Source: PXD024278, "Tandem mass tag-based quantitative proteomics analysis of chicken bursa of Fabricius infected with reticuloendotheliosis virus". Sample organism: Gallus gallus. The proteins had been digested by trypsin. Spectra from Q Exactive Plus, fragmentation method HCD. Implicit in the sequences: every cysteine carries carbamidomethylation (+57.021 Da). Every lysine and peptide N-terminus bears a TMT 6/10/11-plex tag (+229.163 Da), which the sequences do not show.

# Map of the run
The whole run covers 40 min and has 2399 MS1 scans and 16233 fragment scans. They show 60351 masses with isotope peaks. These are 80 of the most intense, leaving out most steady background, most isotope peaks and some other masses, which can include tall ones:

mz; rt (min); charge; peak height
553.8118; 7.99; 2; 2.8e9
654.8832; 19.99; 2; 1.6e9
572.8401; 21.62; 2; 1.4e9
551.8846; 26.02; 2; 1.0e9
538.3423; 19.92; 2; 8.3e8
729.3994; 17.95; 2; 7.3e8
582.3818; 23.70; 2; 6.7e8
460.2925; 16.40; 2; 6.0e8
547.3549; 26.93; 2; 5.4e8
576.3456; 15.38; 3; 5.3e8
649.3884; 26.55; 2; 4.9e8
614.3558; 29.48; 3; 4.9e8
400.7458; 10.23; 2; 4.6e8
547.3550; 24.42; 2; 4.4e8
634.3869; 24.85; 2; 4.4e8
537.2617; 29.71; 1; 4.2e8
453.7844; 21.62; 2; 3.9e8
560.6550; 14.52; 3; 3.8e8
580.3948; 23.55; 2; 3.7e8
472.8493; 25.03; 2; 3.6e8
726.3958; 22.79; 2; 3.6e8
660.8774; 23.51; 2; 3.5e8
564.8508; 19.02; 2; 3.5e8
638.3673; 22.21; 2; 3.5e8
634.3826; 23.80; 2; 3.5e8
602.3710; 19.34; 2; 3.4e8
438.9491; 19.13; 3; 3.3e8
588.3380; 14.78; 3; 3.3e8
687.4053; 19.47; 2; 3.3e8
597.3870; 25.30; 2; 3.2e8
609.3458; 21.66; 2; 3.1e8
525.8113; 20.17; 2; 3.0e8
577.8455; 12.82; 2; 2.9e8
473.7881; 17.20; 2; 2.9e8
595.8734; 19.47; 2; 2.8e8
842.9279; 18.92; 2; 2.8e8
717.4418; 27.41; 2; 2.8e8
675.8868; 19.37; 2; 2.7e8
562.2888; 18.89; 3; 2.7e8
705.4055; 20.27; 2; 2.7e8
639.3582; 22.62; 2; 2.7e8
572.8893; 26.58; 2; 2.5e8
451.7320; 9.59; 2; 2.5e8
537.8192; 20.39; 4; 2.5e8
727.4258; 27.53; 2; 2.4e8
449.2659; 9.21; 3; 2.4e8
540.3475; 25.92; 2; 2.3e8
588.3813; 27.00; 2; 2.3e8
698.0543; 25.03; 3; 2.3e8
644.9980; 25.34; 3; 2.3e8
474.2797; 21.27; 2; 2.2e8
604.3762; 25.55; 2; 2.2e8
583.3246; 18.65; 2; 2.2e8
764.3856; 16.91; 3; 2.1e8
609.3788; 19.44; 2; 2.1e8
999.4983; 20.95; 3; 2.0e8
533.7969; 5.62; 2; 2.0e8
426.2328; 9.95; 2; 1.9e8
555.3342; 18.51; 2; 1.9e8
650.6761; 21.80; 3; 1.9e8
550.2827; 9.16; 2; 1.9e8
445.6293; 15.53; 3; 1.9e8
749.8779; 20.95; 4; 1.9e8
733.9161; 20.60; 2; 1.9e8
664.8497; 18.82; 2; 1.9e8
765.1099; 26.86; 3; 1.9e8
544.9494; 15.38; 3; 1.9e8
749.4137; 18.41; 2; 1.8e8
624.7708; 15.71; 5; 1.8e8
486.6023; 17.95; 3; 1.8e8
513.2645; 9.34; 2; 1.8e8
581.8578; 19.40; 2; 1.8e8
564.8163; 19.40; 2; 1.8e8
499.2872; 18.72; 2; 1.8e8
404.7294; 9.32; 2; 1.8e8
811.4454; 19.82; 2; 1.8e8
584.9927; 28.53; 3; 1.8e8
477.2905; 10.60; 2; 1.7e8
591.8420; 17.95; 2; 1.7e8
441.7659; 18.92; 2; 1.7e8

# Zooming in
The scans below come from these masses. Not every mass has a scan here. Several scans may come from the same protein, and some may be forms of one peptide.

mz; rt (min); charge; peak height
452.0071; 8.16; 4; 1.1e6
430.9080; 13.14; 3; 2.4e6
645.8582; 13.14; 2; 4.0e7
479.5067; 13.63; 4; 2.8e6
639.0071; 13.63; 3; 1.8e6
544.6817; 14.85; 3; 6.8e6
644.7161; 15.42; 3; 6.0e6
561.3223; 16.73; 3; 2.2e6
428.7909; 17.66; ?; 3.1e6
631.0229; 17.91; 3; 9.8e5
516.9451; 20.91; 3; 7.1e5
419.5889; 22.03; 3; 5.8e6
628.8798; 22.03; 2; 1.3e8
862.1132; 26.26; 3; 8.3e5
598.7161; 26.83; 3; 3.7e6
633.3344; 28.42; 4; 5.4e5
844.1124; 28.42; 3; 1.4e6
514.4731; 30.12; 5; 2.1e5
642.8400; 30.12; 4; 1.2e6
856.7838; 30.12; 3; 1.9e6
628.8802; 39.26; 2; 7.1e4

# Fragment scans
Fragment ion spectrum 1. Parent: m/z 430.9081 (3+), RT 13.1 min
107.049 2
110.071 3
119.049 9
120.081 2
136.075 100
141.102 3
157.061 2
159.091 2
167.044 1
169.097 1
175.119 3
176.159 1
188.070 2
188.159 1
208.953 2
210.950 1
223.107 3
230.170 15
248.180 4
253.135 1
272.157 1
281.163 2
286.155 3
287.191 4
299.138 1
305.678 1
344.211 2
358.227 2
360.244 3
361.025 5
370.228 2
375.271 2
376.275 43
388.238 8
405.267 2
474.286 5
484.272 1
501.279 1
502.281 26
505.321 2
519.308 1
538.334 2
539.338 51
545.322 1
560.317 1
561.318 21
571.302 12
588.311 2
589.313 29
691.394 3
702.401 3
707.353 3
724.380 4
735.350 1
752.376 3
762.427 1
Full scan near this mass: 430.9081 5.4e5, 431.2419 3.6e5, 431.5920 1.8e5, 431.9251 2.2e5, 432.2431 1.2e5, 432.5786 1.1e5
Marked peaks: y1 +K (376.275) | y2 +Y (539.338) | y3 +Y (702.401) | b1 +G (287.191) | b2 +T (388.238) | b3 +N (502.281) | b4 +S (589.313) | b5 +Y (752.376) | b2-H2O (370.228) | b3-H2O (484.272) | b4-H2O (571.302) | b5-NH3 (735.350) | a2 (360.244) | a3 (474.286) | a4 (561.318) | a5 (724.380) | Imm-Y (136.075) | whole tag (230.170)
Plausible peptides:
* GTNSYYK | very high, 99%
Protein: Poly [ADP-ribose] polymerase 1 (PARP1, P26446)

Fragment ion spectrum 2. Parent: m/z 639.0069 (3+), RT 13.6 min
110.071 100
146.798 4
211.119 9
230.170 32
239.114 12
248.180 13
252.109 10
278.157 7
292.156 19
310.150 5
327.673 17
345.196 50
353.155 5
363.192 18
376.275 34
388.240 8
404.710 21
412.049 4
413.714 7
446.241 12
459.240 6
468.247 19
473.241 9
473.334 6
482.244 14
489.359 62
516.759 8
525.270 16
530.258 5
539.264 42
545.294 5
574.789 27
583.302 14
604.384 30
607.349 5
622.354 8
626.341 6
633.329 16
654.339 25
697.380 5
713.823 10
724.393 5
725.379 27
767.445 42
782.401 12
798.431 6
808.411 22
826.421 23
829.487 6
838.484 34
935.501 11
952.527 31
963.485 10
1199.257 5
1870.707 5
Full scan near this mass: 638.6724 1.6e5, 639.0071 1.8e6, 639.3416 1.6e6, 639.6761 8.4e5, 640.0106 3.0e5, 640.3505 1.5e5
Marked peaks: y1 +K (376.275) | y2 +L (489.359) | y3 +D (604.384) | y4 +Y (767.445) | y5 +A (838.484) | y6 +N (952.527) | y7^2 +H (545.294) | b1 +N(+0.98) (345.196) | b2 +T (446.241) | b3 +H (583.302) | b3^2 (292.156) | b4 +A (654.339) | b4^2 (327.673) | b5 +A (725.379) | b5^2 (363.192) | b6 +T (826.421) | b6^2 (413.714) | b7 +H (963.485) | b7^2 (482.244) | b8^2 +N (539.264) | b9^2 +A (574.789) | b11^2 +YD (713.823) | y6-NH3 (935.501) | b6-H2O (808.411) | b6-H2O^2 (404.710) | b7-H2O^2 (473.241) | b8-H2O^2 (530.258) | a4 (626.341) | a5 (697.380) | a6 (798.431) | p-NH3^3 (633.329) | TH-CO internal (211.119) | TH internal (239.114) | HN internal (252.109) | THA internal (310.150) | THN internal (353.155) | Imm-H (110.071) | whole tag (230.170)
Plausible peptides:
* N(+0.98)THAATHNAYDLK | very high, 99%
Protein: Poly [ADP-ribose] polymerase 1 (PARP1, P26446)

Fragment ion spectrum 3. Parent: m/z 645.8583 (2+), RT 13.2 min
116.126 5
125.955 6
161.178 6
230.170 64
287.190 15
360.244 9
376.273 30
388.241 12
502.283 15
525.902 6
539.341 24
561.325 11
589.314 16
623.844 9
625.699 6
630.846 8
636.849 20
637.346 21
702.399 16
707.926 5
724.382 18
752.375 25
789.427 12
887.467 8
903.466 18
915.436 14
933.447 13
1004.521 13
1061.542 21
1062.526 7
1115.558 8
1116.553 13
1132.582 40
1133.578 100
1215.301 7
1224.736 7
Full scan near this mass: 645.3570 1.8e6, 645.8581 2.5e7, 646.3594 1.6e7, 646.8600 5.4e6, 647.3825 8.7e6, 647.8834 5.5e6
The same neutral mass as scan 1, in a different charge state and at about the same time. The peaks in common include scan 1's b1, b2, b3, b4, b5, y1, y2 and y3.
Marked peaks: y1 +K (376.273) | y2 +Y (539.341) | y3 +Y (702.399) | y4 +S (789.427) | y5 +N (903.466) | y6 +T (1004.521) | b1 +G (287.190) | b2 +T (388.241) | b3 +N (502.283) | b4 +S (589.314) | b5 +Y (752.375) | b6 +Y (915.436) | a2 (360.244) | a5 (724.382) | p-H2O^2 (636.849) | p-NH3^2 (637.346) | whole tag (230.170)
Plausible peptides:
* GTNSYYK | very high, 99%
Protein: Poly [ADP-ribose] polymerase 1 (PARP1, P26446)

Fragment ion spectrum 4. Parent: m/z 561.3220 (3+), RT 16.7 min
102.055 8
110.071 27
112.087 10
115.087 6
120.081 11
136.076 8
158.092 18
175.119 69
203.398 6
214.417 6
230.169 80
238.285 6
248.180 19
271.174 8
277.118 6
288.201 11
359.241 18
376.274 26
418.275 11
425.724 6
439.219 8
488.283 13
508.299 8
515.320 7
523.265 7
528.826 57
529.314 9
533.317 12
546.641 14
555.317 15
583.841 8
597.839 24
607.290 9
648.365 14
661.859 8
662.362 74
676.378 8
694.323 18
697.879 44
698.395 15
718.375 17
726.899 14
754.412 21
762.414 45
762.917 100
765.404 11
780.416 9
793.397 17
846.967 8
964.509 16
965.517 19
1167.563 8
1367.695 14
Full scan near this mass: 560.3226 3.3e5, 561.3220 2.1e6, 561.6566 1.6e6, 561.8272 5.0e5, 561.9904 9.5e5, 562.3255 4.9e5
Marked peaks: y1 +R (175.119) | y2 +L (288.201) | y3 +A (359.241) | y4 +Q(+0.98) (488.283) | y6 +TE (718.375) | y9^2 +KFE (676.378) | b3^2 +TKF (418.275) | b5^2 +ET (533.317) | b6^2 +E (597.839) | b7^2 +Q(+0.98) (662.362) | b8^2 +A (697.879) | b9^2 +L (754.412) | y1-NH3 (158.092) | y2-NH3 (271.174) | p-H2O^3 (555.317) | Imm-E (102.055) | Imm-R-NH3 (112.087) | Imm-F (120.081) | whole tag (230.169)
Plausible peptides:
* TKFETEQ(+0.98)ALR | very high, 99%
Protein: Keratin, type I cytoskeletal 19 (KRT19, O93256) (or a close relative)

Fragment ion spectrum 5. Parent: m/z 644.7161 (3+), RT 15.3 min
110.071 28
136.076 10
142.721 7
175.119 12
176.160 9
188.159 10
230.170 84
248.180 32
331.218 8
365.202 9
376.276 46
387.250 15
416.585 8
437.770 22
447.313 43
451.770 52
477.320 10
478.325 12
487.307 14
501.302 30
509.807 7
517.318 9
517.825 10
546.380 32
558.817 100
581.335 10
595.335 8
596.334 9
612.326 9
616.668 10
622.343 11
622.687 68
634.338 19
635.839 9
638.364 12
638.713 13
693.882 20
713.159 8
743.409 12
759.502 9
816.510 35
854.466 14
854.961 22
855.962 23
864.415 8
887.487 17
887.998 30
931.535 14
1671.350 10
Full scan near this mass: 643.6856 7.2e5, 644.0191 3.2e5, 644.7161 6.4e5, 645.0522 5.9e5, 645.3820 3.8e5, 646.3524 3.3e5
Marked peaks: y1 +K (376.276) | y2 +A (447.313) | y3 +V (546.380) | y5 +NV (759.502) | y6 +G (816.510) | y7 +D (931.535) | b3^2 +KGE (387.250) | b4^2 +E (451.770) | b5^2 +V (501.302) | b6^2 +D (558.817) | b9^2 +GNV (693.882) | b10^2 +V (743.409) | b8-NH3^2 (635.839) | p-H2O^3 (638.713) | whole tag (230.170)
Plausible peptides:
* KGEEVDGNVVAK | very high, 99%
Protein: Poly [ADP-ribose] polymerase 1 (PARP1, P26446)

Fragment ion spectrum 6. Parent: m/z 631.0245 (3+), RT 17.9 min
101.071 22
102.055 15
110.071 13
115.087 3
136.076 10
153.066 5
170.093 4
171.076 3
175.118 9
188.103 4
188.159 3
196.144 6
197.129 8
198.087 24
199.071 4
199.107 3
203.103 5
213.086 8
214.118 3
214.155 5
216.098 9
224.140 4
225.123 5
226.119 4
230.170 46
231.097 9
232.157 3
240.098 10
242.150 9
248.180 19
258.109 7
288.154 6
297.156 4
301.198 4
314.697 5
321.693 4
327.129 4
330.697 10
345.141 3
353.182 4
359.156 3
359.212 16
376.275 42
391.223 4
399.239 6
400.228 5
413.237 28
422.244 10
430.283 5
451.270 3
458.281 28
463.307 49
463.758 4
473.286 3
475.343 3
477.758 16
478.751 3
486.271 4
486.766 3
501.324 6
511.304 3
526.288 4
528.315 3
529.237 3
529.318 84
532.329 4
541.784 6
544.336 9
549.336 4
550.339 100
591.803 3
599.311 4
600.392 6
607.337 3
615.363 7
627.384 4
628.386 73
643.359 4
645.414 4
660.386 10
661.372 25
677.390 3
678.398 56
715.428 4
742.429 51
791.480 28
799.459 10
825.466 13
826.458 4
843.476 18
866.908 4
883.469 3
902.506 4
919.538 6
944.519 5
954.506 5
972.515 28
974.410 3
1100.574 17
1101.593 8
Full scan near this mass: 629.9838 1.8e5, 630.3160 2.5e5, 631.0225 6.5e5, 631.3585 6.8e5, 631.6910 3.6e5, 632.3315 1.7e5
Marked peaks: y1 +K (376.275) | y2 +S (463.307) | y2^2 (232.157) | y3 +S (550.339) | y4 +Q (678.398) | y5 +L (791.480) | y6 +Q (919.538) | b1 +E (359.212) | b2 +V (458.281) | b3 +A (529.318) | b4 +V (628.386) | b5 +N (742.429) | b6 +T (843.476) | b7 +E (972.515) | b8 +Q (1100.574) | y3-H2O (532.329) | y4-H2O (660.386) | y4-NH3 (661.372) | y4-H2O^2 (330.697) | y6-NH3 (902.506) | y6-H2O^2 (451.270) | b3-H2O (511.304) | b6-H2O (825.466) | b7-H2O (954.506) | a2 (430.283) | a3 (501.324) | a4 (600.392) | a7 (944.519) | NT-CO internal (188.103) | NT-H2O internal (198.087) | TE-CO internal (203.103) | TE-H2O internal (213.086) | VN internal (214.118) | QL-CO internal (214.155) | NT internal (216.098) | TE internal (231.097) | EQ-H2O internal (240.098) | QL internal (242.150) | EQ internal (258.109) | NTE-H2O internal (327.129) | NTE internal (345.141) | TEQ internal (359.156) | Imm-Q (101.071) | Imm-E (102.055) | whole tag (230.170)
Plausible peptides:
* EVAVNTEQLQSSK | very high, 99%
Protein: a variant or close relative of Keratin, type I cytoskeletal 19 (KRT19, O93256)

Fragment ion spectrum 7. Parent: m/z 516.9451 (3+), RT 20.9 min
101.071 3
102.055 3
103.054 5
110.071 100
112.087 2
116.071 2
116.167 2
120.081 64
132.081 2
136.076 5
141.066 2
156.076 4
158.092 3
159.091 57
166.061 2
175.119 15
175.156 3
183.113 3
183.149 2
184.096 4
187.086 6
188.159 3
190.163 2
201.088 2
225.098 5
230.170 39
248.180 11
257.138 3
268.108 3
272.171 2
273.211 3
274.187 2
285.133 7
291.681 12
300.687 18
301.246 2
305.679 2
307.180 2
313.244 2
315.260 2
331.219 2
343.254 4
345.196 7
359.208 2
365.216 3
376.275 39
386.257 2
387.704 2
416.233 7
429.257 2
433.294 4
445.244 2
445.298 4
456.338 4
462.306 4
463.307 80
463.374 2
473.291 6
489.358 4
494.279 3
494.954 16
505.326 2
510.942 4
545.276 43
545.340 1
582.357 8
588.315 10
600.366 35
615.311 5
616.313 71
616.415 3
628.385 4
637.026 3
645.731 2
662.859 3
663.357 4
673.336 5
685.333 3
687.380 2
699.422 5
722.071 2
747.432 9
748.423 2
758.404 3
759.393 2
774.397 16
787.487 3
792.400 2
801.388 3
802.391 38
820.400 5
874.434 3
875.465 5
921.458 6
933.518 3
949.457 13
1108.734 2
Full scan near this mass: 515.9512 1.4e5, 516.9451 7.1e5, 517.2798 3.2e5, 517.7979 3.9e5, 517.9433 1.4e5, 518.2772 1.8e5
Marked peaks: y1 +K (376.275) | y2 +S (463.307) | y3 +H (600.366) | y3^2 (300.687) | y4 +F (747.432) | y5 +W (933.518) | b1 +D (345.196) | b2 +A (416.233) | b3 +E (545.276) | b4 +A (616.313) | b5 +W (802.391) | b6 +F (949.457) | y2-H2O (445.298) | y3-H2O (582.357) | y3-H2O^2 (291.681) | y4-H2O^2 (365.216) | a4 (588.315) | a5 (774.397) | a6 (921.458) | p-H2O^3 (510.942) | AE internal (201.088) | HS internal (225.098) | FH-CO internal (257.138) | FH internal (285.133) | Imm-E (102.055) | Imm-H (110.071) | Imm-F (120.081) | Imm-W (159.091) | whole tag (230.170)
Plausible peptides:
* DAEAWFHSK | very high, 99%
Protein: Keratin, type I cytoskeletal 19 (KRT19, O93256) (or a close relative)

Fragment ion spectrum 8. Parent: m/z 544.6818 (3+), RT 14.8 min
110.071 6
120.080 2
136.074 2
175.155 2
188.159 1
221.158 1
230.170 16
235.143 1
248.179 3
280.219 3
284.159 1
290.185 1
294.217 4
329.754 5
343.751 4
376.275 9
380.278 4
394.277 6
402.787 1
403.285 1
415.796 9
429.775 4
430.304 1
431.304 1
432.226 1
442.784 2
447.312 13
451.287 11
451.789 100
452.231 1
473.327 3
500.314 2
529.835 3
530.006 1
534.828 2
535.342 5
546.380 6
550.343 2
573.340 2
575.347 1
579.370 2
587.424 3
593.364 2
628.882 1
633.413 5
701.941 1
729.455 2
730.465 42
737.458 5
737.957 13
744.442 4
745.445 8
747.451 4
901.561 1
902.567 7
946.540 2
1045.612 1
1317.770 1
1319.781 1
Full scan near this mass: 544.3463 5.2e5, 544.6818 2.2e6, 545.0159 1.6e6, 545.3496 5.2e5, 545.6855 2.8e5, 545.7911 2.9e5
Marked peaks: y1 +K (376.275) | y2 +A (447.312) | y3 +V (546.380) | y4 +S (633.413) | y5 +P (730.465) | y7 +TD (946.540) | y8 +V (1045.612) | b1 +K (587.424) | b1^2 (294.217) | b2^2 +V (343.751) | b3^2 +T (394.277) | b4 +D (902.567) | b4^2 (451.789) | b5^2 +P (500.314) | b7^2 +SV (593.364) | b8^2 +A (628.882) | b4-H2O^2 (442.784) | b6-H2O^2 (534.828) | PSV internal (284.159) | whole tag (230.170)
Plausible peptides:
* KVTDPSVAK | very high, 99%
Protein: Protein O-GlcNAcase (MGEA5, F1NU68)

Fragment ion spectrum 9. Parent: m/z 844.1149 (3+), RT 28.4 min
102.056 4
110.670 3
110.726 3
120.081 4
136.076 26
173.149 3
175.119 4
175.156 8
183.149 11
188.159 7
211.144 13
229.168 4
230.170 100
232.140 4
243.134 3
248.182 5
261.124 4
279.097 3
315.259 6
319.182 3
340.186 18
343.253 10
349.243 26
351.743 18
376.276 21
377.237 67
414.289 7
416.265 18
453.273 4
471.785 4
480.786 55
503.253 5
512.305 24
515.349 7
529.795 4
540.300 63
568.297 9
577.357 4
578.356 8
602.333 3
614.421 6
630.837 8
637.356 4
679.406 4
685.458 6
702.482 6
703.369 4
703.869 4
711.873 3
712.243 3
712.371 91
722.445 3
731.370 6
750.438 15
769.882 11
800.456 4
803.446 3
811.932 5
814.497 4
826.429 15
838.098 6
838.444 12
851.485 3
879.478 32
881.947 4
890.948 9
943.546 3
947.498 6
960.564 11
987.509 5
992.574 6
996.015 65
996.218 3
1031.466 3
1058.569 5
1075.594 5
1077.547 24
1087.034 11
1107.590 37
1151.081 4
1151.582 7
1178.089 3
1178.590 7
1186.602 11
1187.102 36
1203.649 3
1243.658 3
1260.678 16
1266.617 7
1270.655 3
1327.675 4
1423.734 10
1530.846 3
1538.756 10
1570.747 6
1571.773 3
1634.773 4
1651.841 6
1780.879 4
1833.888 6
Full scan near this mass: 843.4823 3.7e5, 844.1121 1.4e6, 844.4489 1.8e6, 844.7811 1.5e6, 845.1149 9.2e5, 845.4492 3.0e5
Marked peaks: y1 +K (376.276) | y4 +AVR (702.482) | y4^2 (351.743) | y5^2 +E (416.265) | y6 +E (960.564) | y6^2 (480.786) | y7 +D (1075.594) | y8 +Q (1203.649) | y8^2 (602.333) | y9 +G (1260.678) | y9^2 (630.837) | y10 +Y (1423.734) | y10^2 (712.371) | y11 +D (1538.756) | y11^2 (769.882) | y12 +I (1651.841) | y12^2 (826.429) | y13 +E (1780.879) | y13^2 (890.948) | y14^2 +L (947.498) | y15^2 +P (996.015) | y16^2 +Y (1077.547) | b1 +F (377.237) | b2 +Y (540.300) | b3 +P (637.356) | b4 +L (750.438) | b5 +E (879.478) | b6 +I (992.574) | b7 +D (1107.590) | b8 +Y (1270.655) | b9 +G (1327.675) | b11 +QD (1570.747) | y2-NH3 (515.349) | y3-NH3 (614.421) | y4-NH3 (685.458) | y5-NH3 (814.497) | y6-NH3 (943.546) | y6-H2O^2 (471.785) | y7-NH3 (1058.569) | y9-NH3 (1243.658) | y10-H2O^2 (703.369) | y13-H2O^2 (881.947) | y15-NH3^2 (987.509) | a1 (349.243) | a2 (512.305) | a4 (722.445) | a5 (851.485) | p-H2O^3 (838.098) | p-NH3^3 (838.444) | PL-CO internal (183.149) | PL internal (211.144) | LE internal (243.134) | YP internal (261.124) | DY internal (279.097) | PLE internal (340.186) | PLEI internal (453.273) | PLEID internal (568.297) | Imm-E (102.056) | Imm-F (120.081) | Imm-Y (136.076) | whole tag (230.170) | y10-H2O^2 iso1 (703.869)
Plausible peptides:
* FYPLEIDYGQDEEAVRK | very high, 99%
Protein: Poly [ADP-ribose] polymerase 1 (PARP1, P26446)

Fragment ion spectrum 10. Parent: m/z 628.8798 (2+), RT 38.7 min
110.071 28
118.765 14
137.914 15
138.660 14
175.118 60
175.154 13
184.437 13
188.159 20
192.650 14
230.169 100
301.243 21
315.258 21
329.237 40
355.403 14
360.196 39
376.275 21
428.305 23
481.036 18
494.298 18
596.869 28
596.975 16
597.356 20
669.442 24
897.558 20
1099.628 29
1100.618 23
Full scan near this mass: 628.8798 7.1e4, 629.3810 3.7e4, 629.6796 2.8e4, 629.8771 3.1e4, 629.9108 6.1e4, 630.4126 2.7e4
Marked peaks: y1 +R (175.118) | y3 +NA (360.196) | b1 +V (329.237) | b2 +V (428.305) | b4 +LQ (669.442) | b6 +ID (897.558) | a1 (301.243) | whole tag (230.169)
Plausible peptides:
* VVLQIDNAR | very high, 98%
Protein: Keratin, type I cytoskeletal 19 (KRT19, O93256) (or a close relative)

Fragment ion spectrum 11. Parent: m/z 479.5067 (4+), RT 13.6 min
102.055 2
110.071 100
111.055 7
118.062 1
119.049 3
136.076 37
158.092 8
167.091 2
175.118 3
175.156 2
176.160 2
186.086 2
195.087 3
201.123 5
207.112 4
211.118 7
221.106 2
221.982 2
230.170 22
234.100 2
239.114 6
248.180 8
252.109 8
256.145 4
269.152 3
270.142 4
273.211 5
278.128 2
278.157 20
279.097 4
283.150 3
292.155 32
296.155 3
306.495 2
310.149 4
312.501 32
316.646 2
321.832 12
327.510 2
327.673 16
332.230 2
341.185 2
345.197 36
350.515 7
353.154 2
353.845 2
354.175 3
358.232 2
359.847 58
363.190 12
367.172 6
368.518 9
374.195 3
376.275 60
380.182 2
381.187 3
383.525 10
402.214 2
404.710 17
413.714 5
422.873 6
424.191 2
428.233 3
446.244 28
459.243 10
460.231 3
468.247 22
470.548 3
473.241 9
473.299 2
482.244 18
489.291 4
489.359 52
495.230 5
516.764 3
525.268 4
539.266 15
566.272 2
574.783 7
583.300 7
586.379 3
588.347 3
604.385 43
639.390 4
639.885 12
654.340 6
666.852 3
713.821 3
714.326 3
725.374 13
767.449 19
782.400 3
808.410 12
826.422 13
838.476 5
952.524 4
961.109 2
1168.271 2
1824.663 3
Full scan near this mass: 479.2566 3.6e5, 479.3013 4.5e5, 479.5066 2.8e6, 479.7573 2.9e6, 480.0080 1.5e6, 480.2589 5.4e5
The same neutral mass as scan 2, in a different charge state and at about the same time. The peaks in common include that scan's b9^2, b11^2, y1, y2, y3, y4, y5 and y6.
Marked peaks: y1 +K (376.275) | y2 +L (489.359) | y3 +D (604.385) | y4 +Y (767.449) | y5 +A (838.476) | y6 +N (952.524) | y10^2 (666.852) | b1 +N(+0.98) (345.197) | b2 +T (446.244) | b3 +H (583.300) | b3^2 (292.155) | b4 +A (654.340) | b4^2 (327.673) | b5 +A (725.374) | b5^2 (363.190) | b6 +T (826.422) | b6^2 (413.714) | b7^2 +H (482.244) | b7^3 (321.832) | b8^2 +N (539.266) | b8^3 (359.847) | b9^2 +A (574.783) | b9^3 (383.525) | b11^2 +YD (713.821) | y3-H2O (586.379) | y6-NH3^2 (468.247) | b2-H2O (428.233) | b3-NH3 (566.272) | b3-H2O^2 (283.150) | b6-H2O (808.410) | b6-H2O^2 (404.710) | b7-H2O^2 (473.241) | NA-CO internal (158.092) | NA internal (186.086) | TH-CO internal (211.118) | TH internal (239.114) | HN internal (252.109) | YD internal (279.097) | THA internal (310.149) | THN internal (353.154) | THAA internal (381.187) | ATHN internal (424.191) | Imm-H (110.071) | Imm-Y (136.076) | whole tag (230.170) | b11^2 iso1 (714.326)
Plausible peptides:
* N(+0.98)THAATHNAYDLK | very high, 99%
Protein: Poly [ADP-ribose] polymerase 1 (PARP1, P26446)

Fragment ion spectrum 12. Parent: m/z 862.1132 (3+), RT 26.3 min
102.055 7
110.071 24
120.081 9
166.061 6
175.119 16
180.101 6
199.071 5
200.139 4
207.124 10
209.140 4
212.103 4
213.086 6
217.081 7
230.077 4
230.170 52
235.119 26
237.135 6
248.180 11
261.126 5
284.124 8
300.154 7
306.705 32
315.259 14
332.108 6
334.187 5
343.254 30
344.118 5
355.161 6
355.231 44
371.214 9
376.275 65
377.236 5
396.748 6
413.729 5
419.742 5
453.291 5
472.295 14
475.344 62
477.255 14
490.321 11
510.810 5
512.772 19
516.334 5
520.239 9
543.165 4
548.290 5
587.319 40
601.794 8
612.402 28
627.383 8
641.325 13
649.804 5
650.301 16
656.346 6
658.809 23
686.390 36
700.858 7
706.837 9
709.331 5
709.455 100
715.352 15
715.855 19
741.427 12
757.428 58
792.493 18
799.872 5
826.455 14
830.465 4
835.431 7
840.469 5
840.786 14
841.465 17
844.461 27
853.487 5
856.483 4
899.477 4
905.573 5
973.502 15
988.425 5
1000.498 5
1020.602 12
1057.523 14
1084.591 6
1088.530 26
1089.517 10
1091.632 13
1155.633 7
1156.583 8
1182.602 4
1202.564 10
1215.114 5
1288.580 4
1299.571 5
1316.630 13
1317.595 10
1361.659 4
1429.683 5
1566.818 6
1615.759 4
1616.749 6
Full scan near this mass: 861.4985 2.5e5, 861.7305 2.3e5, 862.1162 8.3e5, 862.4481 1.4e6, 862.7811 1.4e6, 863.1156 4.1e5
Marked peaks: y1 +K (376.275) | y2 +V (475.344) | y3 +H (612.402) | y3^2 (306.705) | y4 +P (709.455) | y4^2 (355.231) | y5 +M(+15.99) (856.483) | y7 +DL (1084.591) | y8 +A (1155.633) | b1 +L (343.254) | b2 +E (472.295) | b3 +D (587.319) | b4 +V (686.390) | b5 +A (757.428) | b6 +S (844.461) | b7 +E (973.502) | b8 +D (1088.530) | b9 +N (1202.564) | b13 (1615.759) | y5-CH4SO (792.493) | y6-CH4SO (905.573) | y7-CH4SO (1020.602) | y8-CH4SO (1091.632) | b6-H2O (826.455) | a1 (315.259) | p-CH4SO^3 (840.786) | SE-H2O internal (199.071) | PH-CO internal (207.124) | HV-CO internal (209.140) | SE internal (217.081) | DN internal (230.077) | PH internal (235.119) | HV internal (237.135) | LM(+15.99) internal (261.126) | LAD internal (300.154) | SED internal (332.108) | PHV internal (334.187) | DNN internal (344.118) | Imm-E (102.055) | Imm-H (110.071) | whole tag (230.170) | b13 iso1 (1616.749)
Plausible peptides:
* LEDVASEDNNLADLM(+15.99)PHVK | very high, 99%
Protein: Exosome RNA helicase MTR4 (SKIV2L2, A0A8V0YUC5)

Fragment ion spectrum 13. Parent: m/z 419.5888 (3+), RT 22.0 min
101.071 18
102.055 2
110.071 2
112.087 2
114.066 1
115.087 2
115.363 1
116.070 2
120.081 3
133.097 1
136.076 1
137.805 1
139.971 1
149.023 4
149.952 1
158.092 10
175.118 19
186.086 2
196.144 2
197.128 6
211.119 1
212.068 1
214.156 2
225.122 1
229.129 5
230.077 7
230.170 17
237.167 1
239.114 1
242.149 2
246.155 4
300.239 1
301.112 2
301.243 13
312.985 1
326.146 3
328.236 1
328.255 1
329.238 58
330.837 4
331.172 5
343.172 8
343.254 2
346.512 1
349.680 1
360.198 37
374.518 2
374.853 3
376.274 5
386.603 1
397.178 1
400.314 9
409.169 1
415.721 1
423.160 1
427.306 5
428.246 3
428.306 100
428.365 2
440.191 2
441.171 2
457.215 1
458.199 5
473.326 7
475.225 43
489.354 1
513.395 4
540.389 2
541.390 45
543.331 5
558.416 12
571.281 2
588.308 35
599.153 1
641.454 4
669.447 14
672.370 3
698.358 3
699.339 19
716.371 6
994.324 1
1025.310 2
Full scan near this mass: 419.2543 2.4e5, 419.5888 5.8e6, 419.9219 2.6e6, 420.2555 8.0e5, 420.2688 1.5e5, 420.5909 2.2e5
The same neutral mass as scan 10, at another charge, but 17 min earlier. The peaks in common include that scan's b1, b2, b4, y1 and y3.
Marked peaks: y1 +R (175.118) | y2 +A (246.155) | y3 +N (360.198) | y4 +D (475.225) | y5 +I (588.308) | y6 +Q (716.371) | b1 +V (329.238) | b2 +V (428.306) | b3 +L (541.390) | b4 +Q (669.447) | y1-NH3 (158.092) | y2-NH3 (229.129) | y3-NH3 (343.172) | y4-H2O (457.215) | y4-NH3 (458.199) | y5-NH3 (571.281) | y6-H2O (698.358) | y6-NH3 (699.339) | y6-H2O^2 (349.680) | a1 (301.243) | a2 (400.314) | a3 (513.395) | a4 (641.454) | NA internal (186.086) | LQ-CO internal (214.156) | DN internal (230.077) | LQ internal (242.149) | DNA internal (301.112) | Imm-Q (101.071) | Imm-R-NH3 (112.087) | whole tag (230.170)
Plausible peptides:
* VVLQIDNAR | very high, 99%
Protein: Keratin, type I cytoskeletal 19 (KRT19, O93256) (or a close relative)

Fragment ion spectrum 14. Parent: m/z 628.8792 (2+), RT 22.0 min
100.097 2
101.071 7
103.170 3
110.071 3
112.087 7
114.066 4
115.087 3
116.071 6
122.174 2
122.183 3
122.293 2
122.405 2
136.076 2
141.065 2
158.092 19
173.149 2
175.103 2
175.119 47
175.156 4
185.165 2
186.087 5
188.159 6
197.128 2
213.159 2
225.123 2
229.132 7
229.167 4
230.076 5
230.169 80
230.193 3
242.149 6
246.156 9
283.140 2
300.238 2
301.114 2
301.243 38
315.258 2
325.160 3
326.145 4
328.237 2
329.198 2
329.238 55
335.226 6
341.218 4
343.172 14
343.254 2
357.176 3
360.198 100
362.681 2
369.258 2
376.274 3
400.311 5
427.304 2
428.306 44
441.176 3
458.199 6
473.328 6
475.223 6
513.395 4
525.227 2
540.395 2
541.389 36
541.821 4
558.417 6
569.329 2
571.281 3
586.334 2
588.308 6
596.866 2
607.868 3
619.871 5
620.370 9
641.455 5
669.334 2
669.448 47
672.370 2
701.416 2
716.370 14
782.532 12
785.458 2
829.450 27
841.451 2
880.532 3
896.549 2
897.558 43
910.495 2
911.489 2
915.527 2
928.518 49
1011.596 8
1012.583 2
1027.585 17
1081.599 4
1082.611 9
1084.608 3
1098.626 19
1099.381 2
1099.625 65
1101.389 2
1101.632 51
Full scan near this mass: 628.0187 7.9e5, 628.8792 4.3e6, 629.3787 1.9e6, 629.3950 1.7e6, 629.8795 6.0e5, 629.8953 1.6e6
The same neutral mass as scan 13, in a different charge state and at about the same time. Recurring here: scan 13's b3, b4, y1, y2, y3, y4, y5 and y6.
Marked peaks: y1 +R (175.119) | y2 +A (246.156) | y3 +N (360.198) | y4 +D (475.223) | y5 +I (588.308) | y6 +Q (716.370) | y7 +L (829.450) | y8 +V (928.518) | b1 +V (329.238) | b2 +V (428.306) | b3 +L (541.389) | b4 +Q (669.448) | b5 +I (782.532) | b6 +D (897.558) | b7 +N (1011.596) | y1-NH3 (158.092) | y2-NH3 (229.132) | y3-NH3 (343.172) | y4-NH3 (458.199) | y5-NH3 (571.281) | y8-NH3 (911.489) | b6-NH3 (880.532) | a1 (301.243) | a2 (400.311) | a3 (513.395) | a4 (641.455) | p-H2O^2 (619.871) | p-NH3^2 (620.370) | VL-CO internal (185.165) | NA internal (186.087) | VL internal (213.159) | DN internal (230.076) | LQ internal (242.149) | DNA internal (301.114) | VLQ internal (341.218) | QID internal (357.176) | Imm-Q (101.071) | Imm-R-NH3 (112.087) | whole tag (230.169)
Plausible peptides:
* VVLQIDNAR | very high, 99%
Protein: Keratin, type I cytoskeletal 19 (KRT19, O93256) (or a close relative)

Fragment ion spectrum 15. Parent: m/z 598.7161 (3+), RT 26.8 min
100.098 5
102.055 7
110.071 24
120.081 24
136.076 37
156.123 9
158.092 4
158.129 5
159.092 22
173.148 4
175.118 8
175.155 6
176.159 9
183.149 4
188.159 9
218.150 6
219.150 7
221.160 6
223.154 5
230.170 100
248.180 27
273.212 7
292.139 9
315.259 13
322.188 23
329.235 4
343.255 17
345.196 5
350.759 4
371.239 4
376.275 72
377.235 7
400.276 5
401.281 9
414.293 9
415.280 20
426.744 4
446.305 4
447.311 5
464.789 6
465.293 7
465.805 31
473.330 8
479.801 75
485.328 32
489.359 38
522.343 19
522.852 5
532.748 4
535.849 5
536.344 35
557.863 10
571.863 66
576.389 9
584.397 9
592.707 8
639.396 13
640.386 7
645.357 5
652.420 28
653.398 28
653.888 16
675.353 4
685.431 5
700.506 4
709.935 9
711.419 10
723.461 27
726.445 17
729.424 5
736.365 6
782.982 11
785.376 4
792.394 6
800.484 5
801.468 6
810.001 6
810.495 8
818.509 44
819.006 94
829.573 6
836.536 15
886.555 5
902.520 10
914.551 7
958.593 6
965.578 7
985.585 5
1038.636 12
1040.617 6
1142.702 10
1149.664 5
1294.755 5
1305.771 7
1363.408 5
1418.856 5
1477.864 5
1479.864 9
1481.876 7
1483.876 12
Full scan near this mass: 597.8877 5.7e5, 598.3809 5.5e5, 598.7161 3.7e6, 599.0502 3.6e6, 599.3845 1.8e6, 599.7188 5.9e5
Marked peaks: y1 +K (376.275) | y2 +L (489.359) | y3 +Y (652.420) | y4 +A (723.461) | y5 +L (836.536) | y6 +E (965.578) | y8^2 +KE (726.445) | b1 +L (343.255) | b2 +K (700.506) | b2^2 (350.759) | b3^2 +E (415.280) | b4 +E (958.593) | b4^2 (479.801) | b5^2 +L (536.344) | b6 +A (1142.702) | b6^2 (571.863) | b7 +Y (1305.771) | b7^2 (653.398) | b8 +L (1418.856) | b8^2 (709.935) | a1 (315.259) | p-H2O^3 (592.707) | Imm-E (102.055) | Imm-Y (136.076) | whole tag (230.170)
Plausible peptides:
* LKEELAYLK | very high, 99%
Protein: Keratin, type I cytoskeletal 19 (KRT19, O93256) (or a close relative)

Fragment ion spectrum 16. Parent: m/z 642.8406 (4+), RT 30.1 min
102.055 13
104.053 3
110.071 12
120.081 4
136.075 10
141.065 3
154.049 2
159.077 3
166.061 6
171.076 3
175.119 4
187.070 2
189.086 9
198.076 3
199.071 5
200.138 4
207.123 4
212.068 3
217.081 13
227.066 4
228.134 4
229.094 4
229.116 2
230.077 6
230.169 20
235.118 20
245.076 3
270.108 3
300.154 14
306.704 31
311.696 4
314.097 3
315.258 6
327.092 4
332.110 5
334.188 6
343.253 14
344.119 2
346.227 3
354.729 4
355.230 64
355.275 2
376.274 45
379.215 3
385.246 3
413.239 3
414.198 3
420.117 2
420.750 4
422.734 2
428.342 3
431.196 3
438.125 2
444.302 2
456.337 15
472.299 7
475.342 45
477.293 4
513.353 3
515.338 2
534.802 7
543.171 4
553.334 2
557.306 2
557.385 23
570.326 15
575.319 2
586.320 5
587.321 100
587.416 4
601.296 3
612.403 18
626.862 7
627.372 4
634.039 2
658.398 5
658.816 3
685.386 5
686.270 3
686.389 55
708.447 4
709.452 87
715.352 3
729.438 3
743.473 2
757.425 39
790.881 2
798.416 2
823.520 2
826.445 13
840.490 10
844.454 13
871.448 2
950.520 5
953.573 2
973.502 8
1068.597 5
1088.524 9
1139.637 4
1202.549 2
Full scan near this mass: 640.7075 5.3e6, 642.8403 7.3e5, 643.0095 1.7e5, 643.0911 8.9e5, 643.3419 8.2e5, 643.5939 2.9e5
Against scan 12, this peptide measures about 15.98 Da lighter. Shared peaks include scan 12's b7, b8, y1, y2, y3, y3^2, y4 and y4^2. Shifted by that mass: that scan's y5 to 840.490, y7 to 1068.597, y8 to 1139.637.
Marked peaks: y1 +K (376.274) | y2 +V (475.342) | y3 +H (612.403) | y3^2 (306.704) | y4 +P (709.452) | y4^2 (355.230) | y5 +M (840.490) | y5^2 (420.750) | y6 +L (953.573) | y6^2 (477.293) | y7 +D (1068.597) | y7^2 (534.802) | y8 +A (1139.637) | y8^2 (570.326) | y9^2 +L (626.862) | y12^2 +DNN (798.416) | b1 +L (343.253) | b2 +E (472.299) | b3 +D (587.321) | b4 +V (686.389) | b5 +A (757.425) | b6 +S (844.454) | b7 +E (973.502) | b8 +D (1088.524) | b6-H2O (826.445) | a1 (315.258) | a2 (444.302) | a4 (658.398) | AS-H2O internal (141.065) | AS internal (159.077) | AD internal (187.070) | SE-CO internal (189.086) | SE-H2O internal (199.071) | NL-CO internal (200.138) | PH-CO internal (207.123) | SE internal (217.081) | ED-H2O internal (227.066) | NL internal (228.134) | NN internal (229.094) | DL internal (229.116) | DN internal (230.077) | PH internal (235.118) | ED internal (245.076) | LAD internal (300.154) | SED-H2O internal (314.097) | SED internal (332.110) | PHV internal (334.188) | DNN internal (344.119) | LADL internal (413.239) | NLAD internal (414.198) | ADLM internal (431.196) | Imm-E (102.055) | Imm-M (104.053) | Imm-H (110.071) | whole tag (230.169)
Plausible peptides:
* LEDVASEDNNLADLMPHVK | very high, 99%
Protein: Exosome RNA helicase MTR4 (SKIV2L2, A0A8V0YUC5)

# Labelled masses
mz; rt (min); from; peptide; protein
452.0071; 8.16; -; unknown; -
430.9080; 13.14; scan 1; GTNSYYK; PARP1
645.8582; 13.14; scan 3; GTNSYYK; PARP1
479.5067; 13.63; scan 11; N(+0.98)THAATHNAYDLK; PARP1
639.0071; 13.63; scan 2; N(+0.98)THAATHNAYDLK; PARP1
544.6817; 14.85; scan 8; KVTDPSVAK; MGEA5
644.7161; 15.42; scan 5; KGEEVDGNVVAK; PARP1
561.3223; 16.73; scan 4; TKFETEQ(+0.98)ALR; KRT19 (or a close relative)
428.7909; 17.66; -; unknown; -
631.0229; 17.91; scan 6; EVAVNTEQLQSSK; a variant or close relative of KRT19
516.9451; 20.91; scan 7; DAEAWFHSK; KRT19 (or a close relative)
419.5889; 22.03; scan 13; VVLQIDNAR; KRT19 (or a close relative)
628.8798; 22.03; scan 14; VVLQIDNAR; KRT19 (or a close relative)
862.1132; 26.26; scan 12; LEDVASEDNNLADLM(+15.99)PHVK; SKIV2L2
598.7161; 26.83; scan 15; LKEELAYLK; KRT19 (or a close relative)
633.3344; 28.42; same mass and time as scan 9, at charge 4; FYPLEIDYGQDEEAVRK; PARP1
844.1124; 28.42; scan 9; FYPLEIDYGQDEEAVRK; PARP1
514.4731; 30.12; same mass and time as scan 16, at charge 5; LEDVASEDNNLADLMPHVK; SKIV2L2
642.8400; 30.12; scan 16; LEDVASEDNNLADLMPHVK; SKIV2L2
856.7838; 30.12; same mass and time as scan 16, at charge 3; LEDVASEDNNLADLMPHVK; SKIV2L2
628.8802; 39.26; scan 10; VVLQIDNAR; KRT19 (or a close relative)

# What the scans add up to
- Scans 1, 2, 3, 5, 9 and 11: 4 peptides of Poly [ADP-ribose] polymerase 1 (PARP1, P26446). These scans cover residues 209-220, 562-568, 635-651 and 817-829 of its 1011 residues.
- Scans 4, 6, 7, 10, 13, 14 and 15: 5 peptides of Keratin, type I cytoskeletal 19 (KRT19, O93256) or of its close relatives.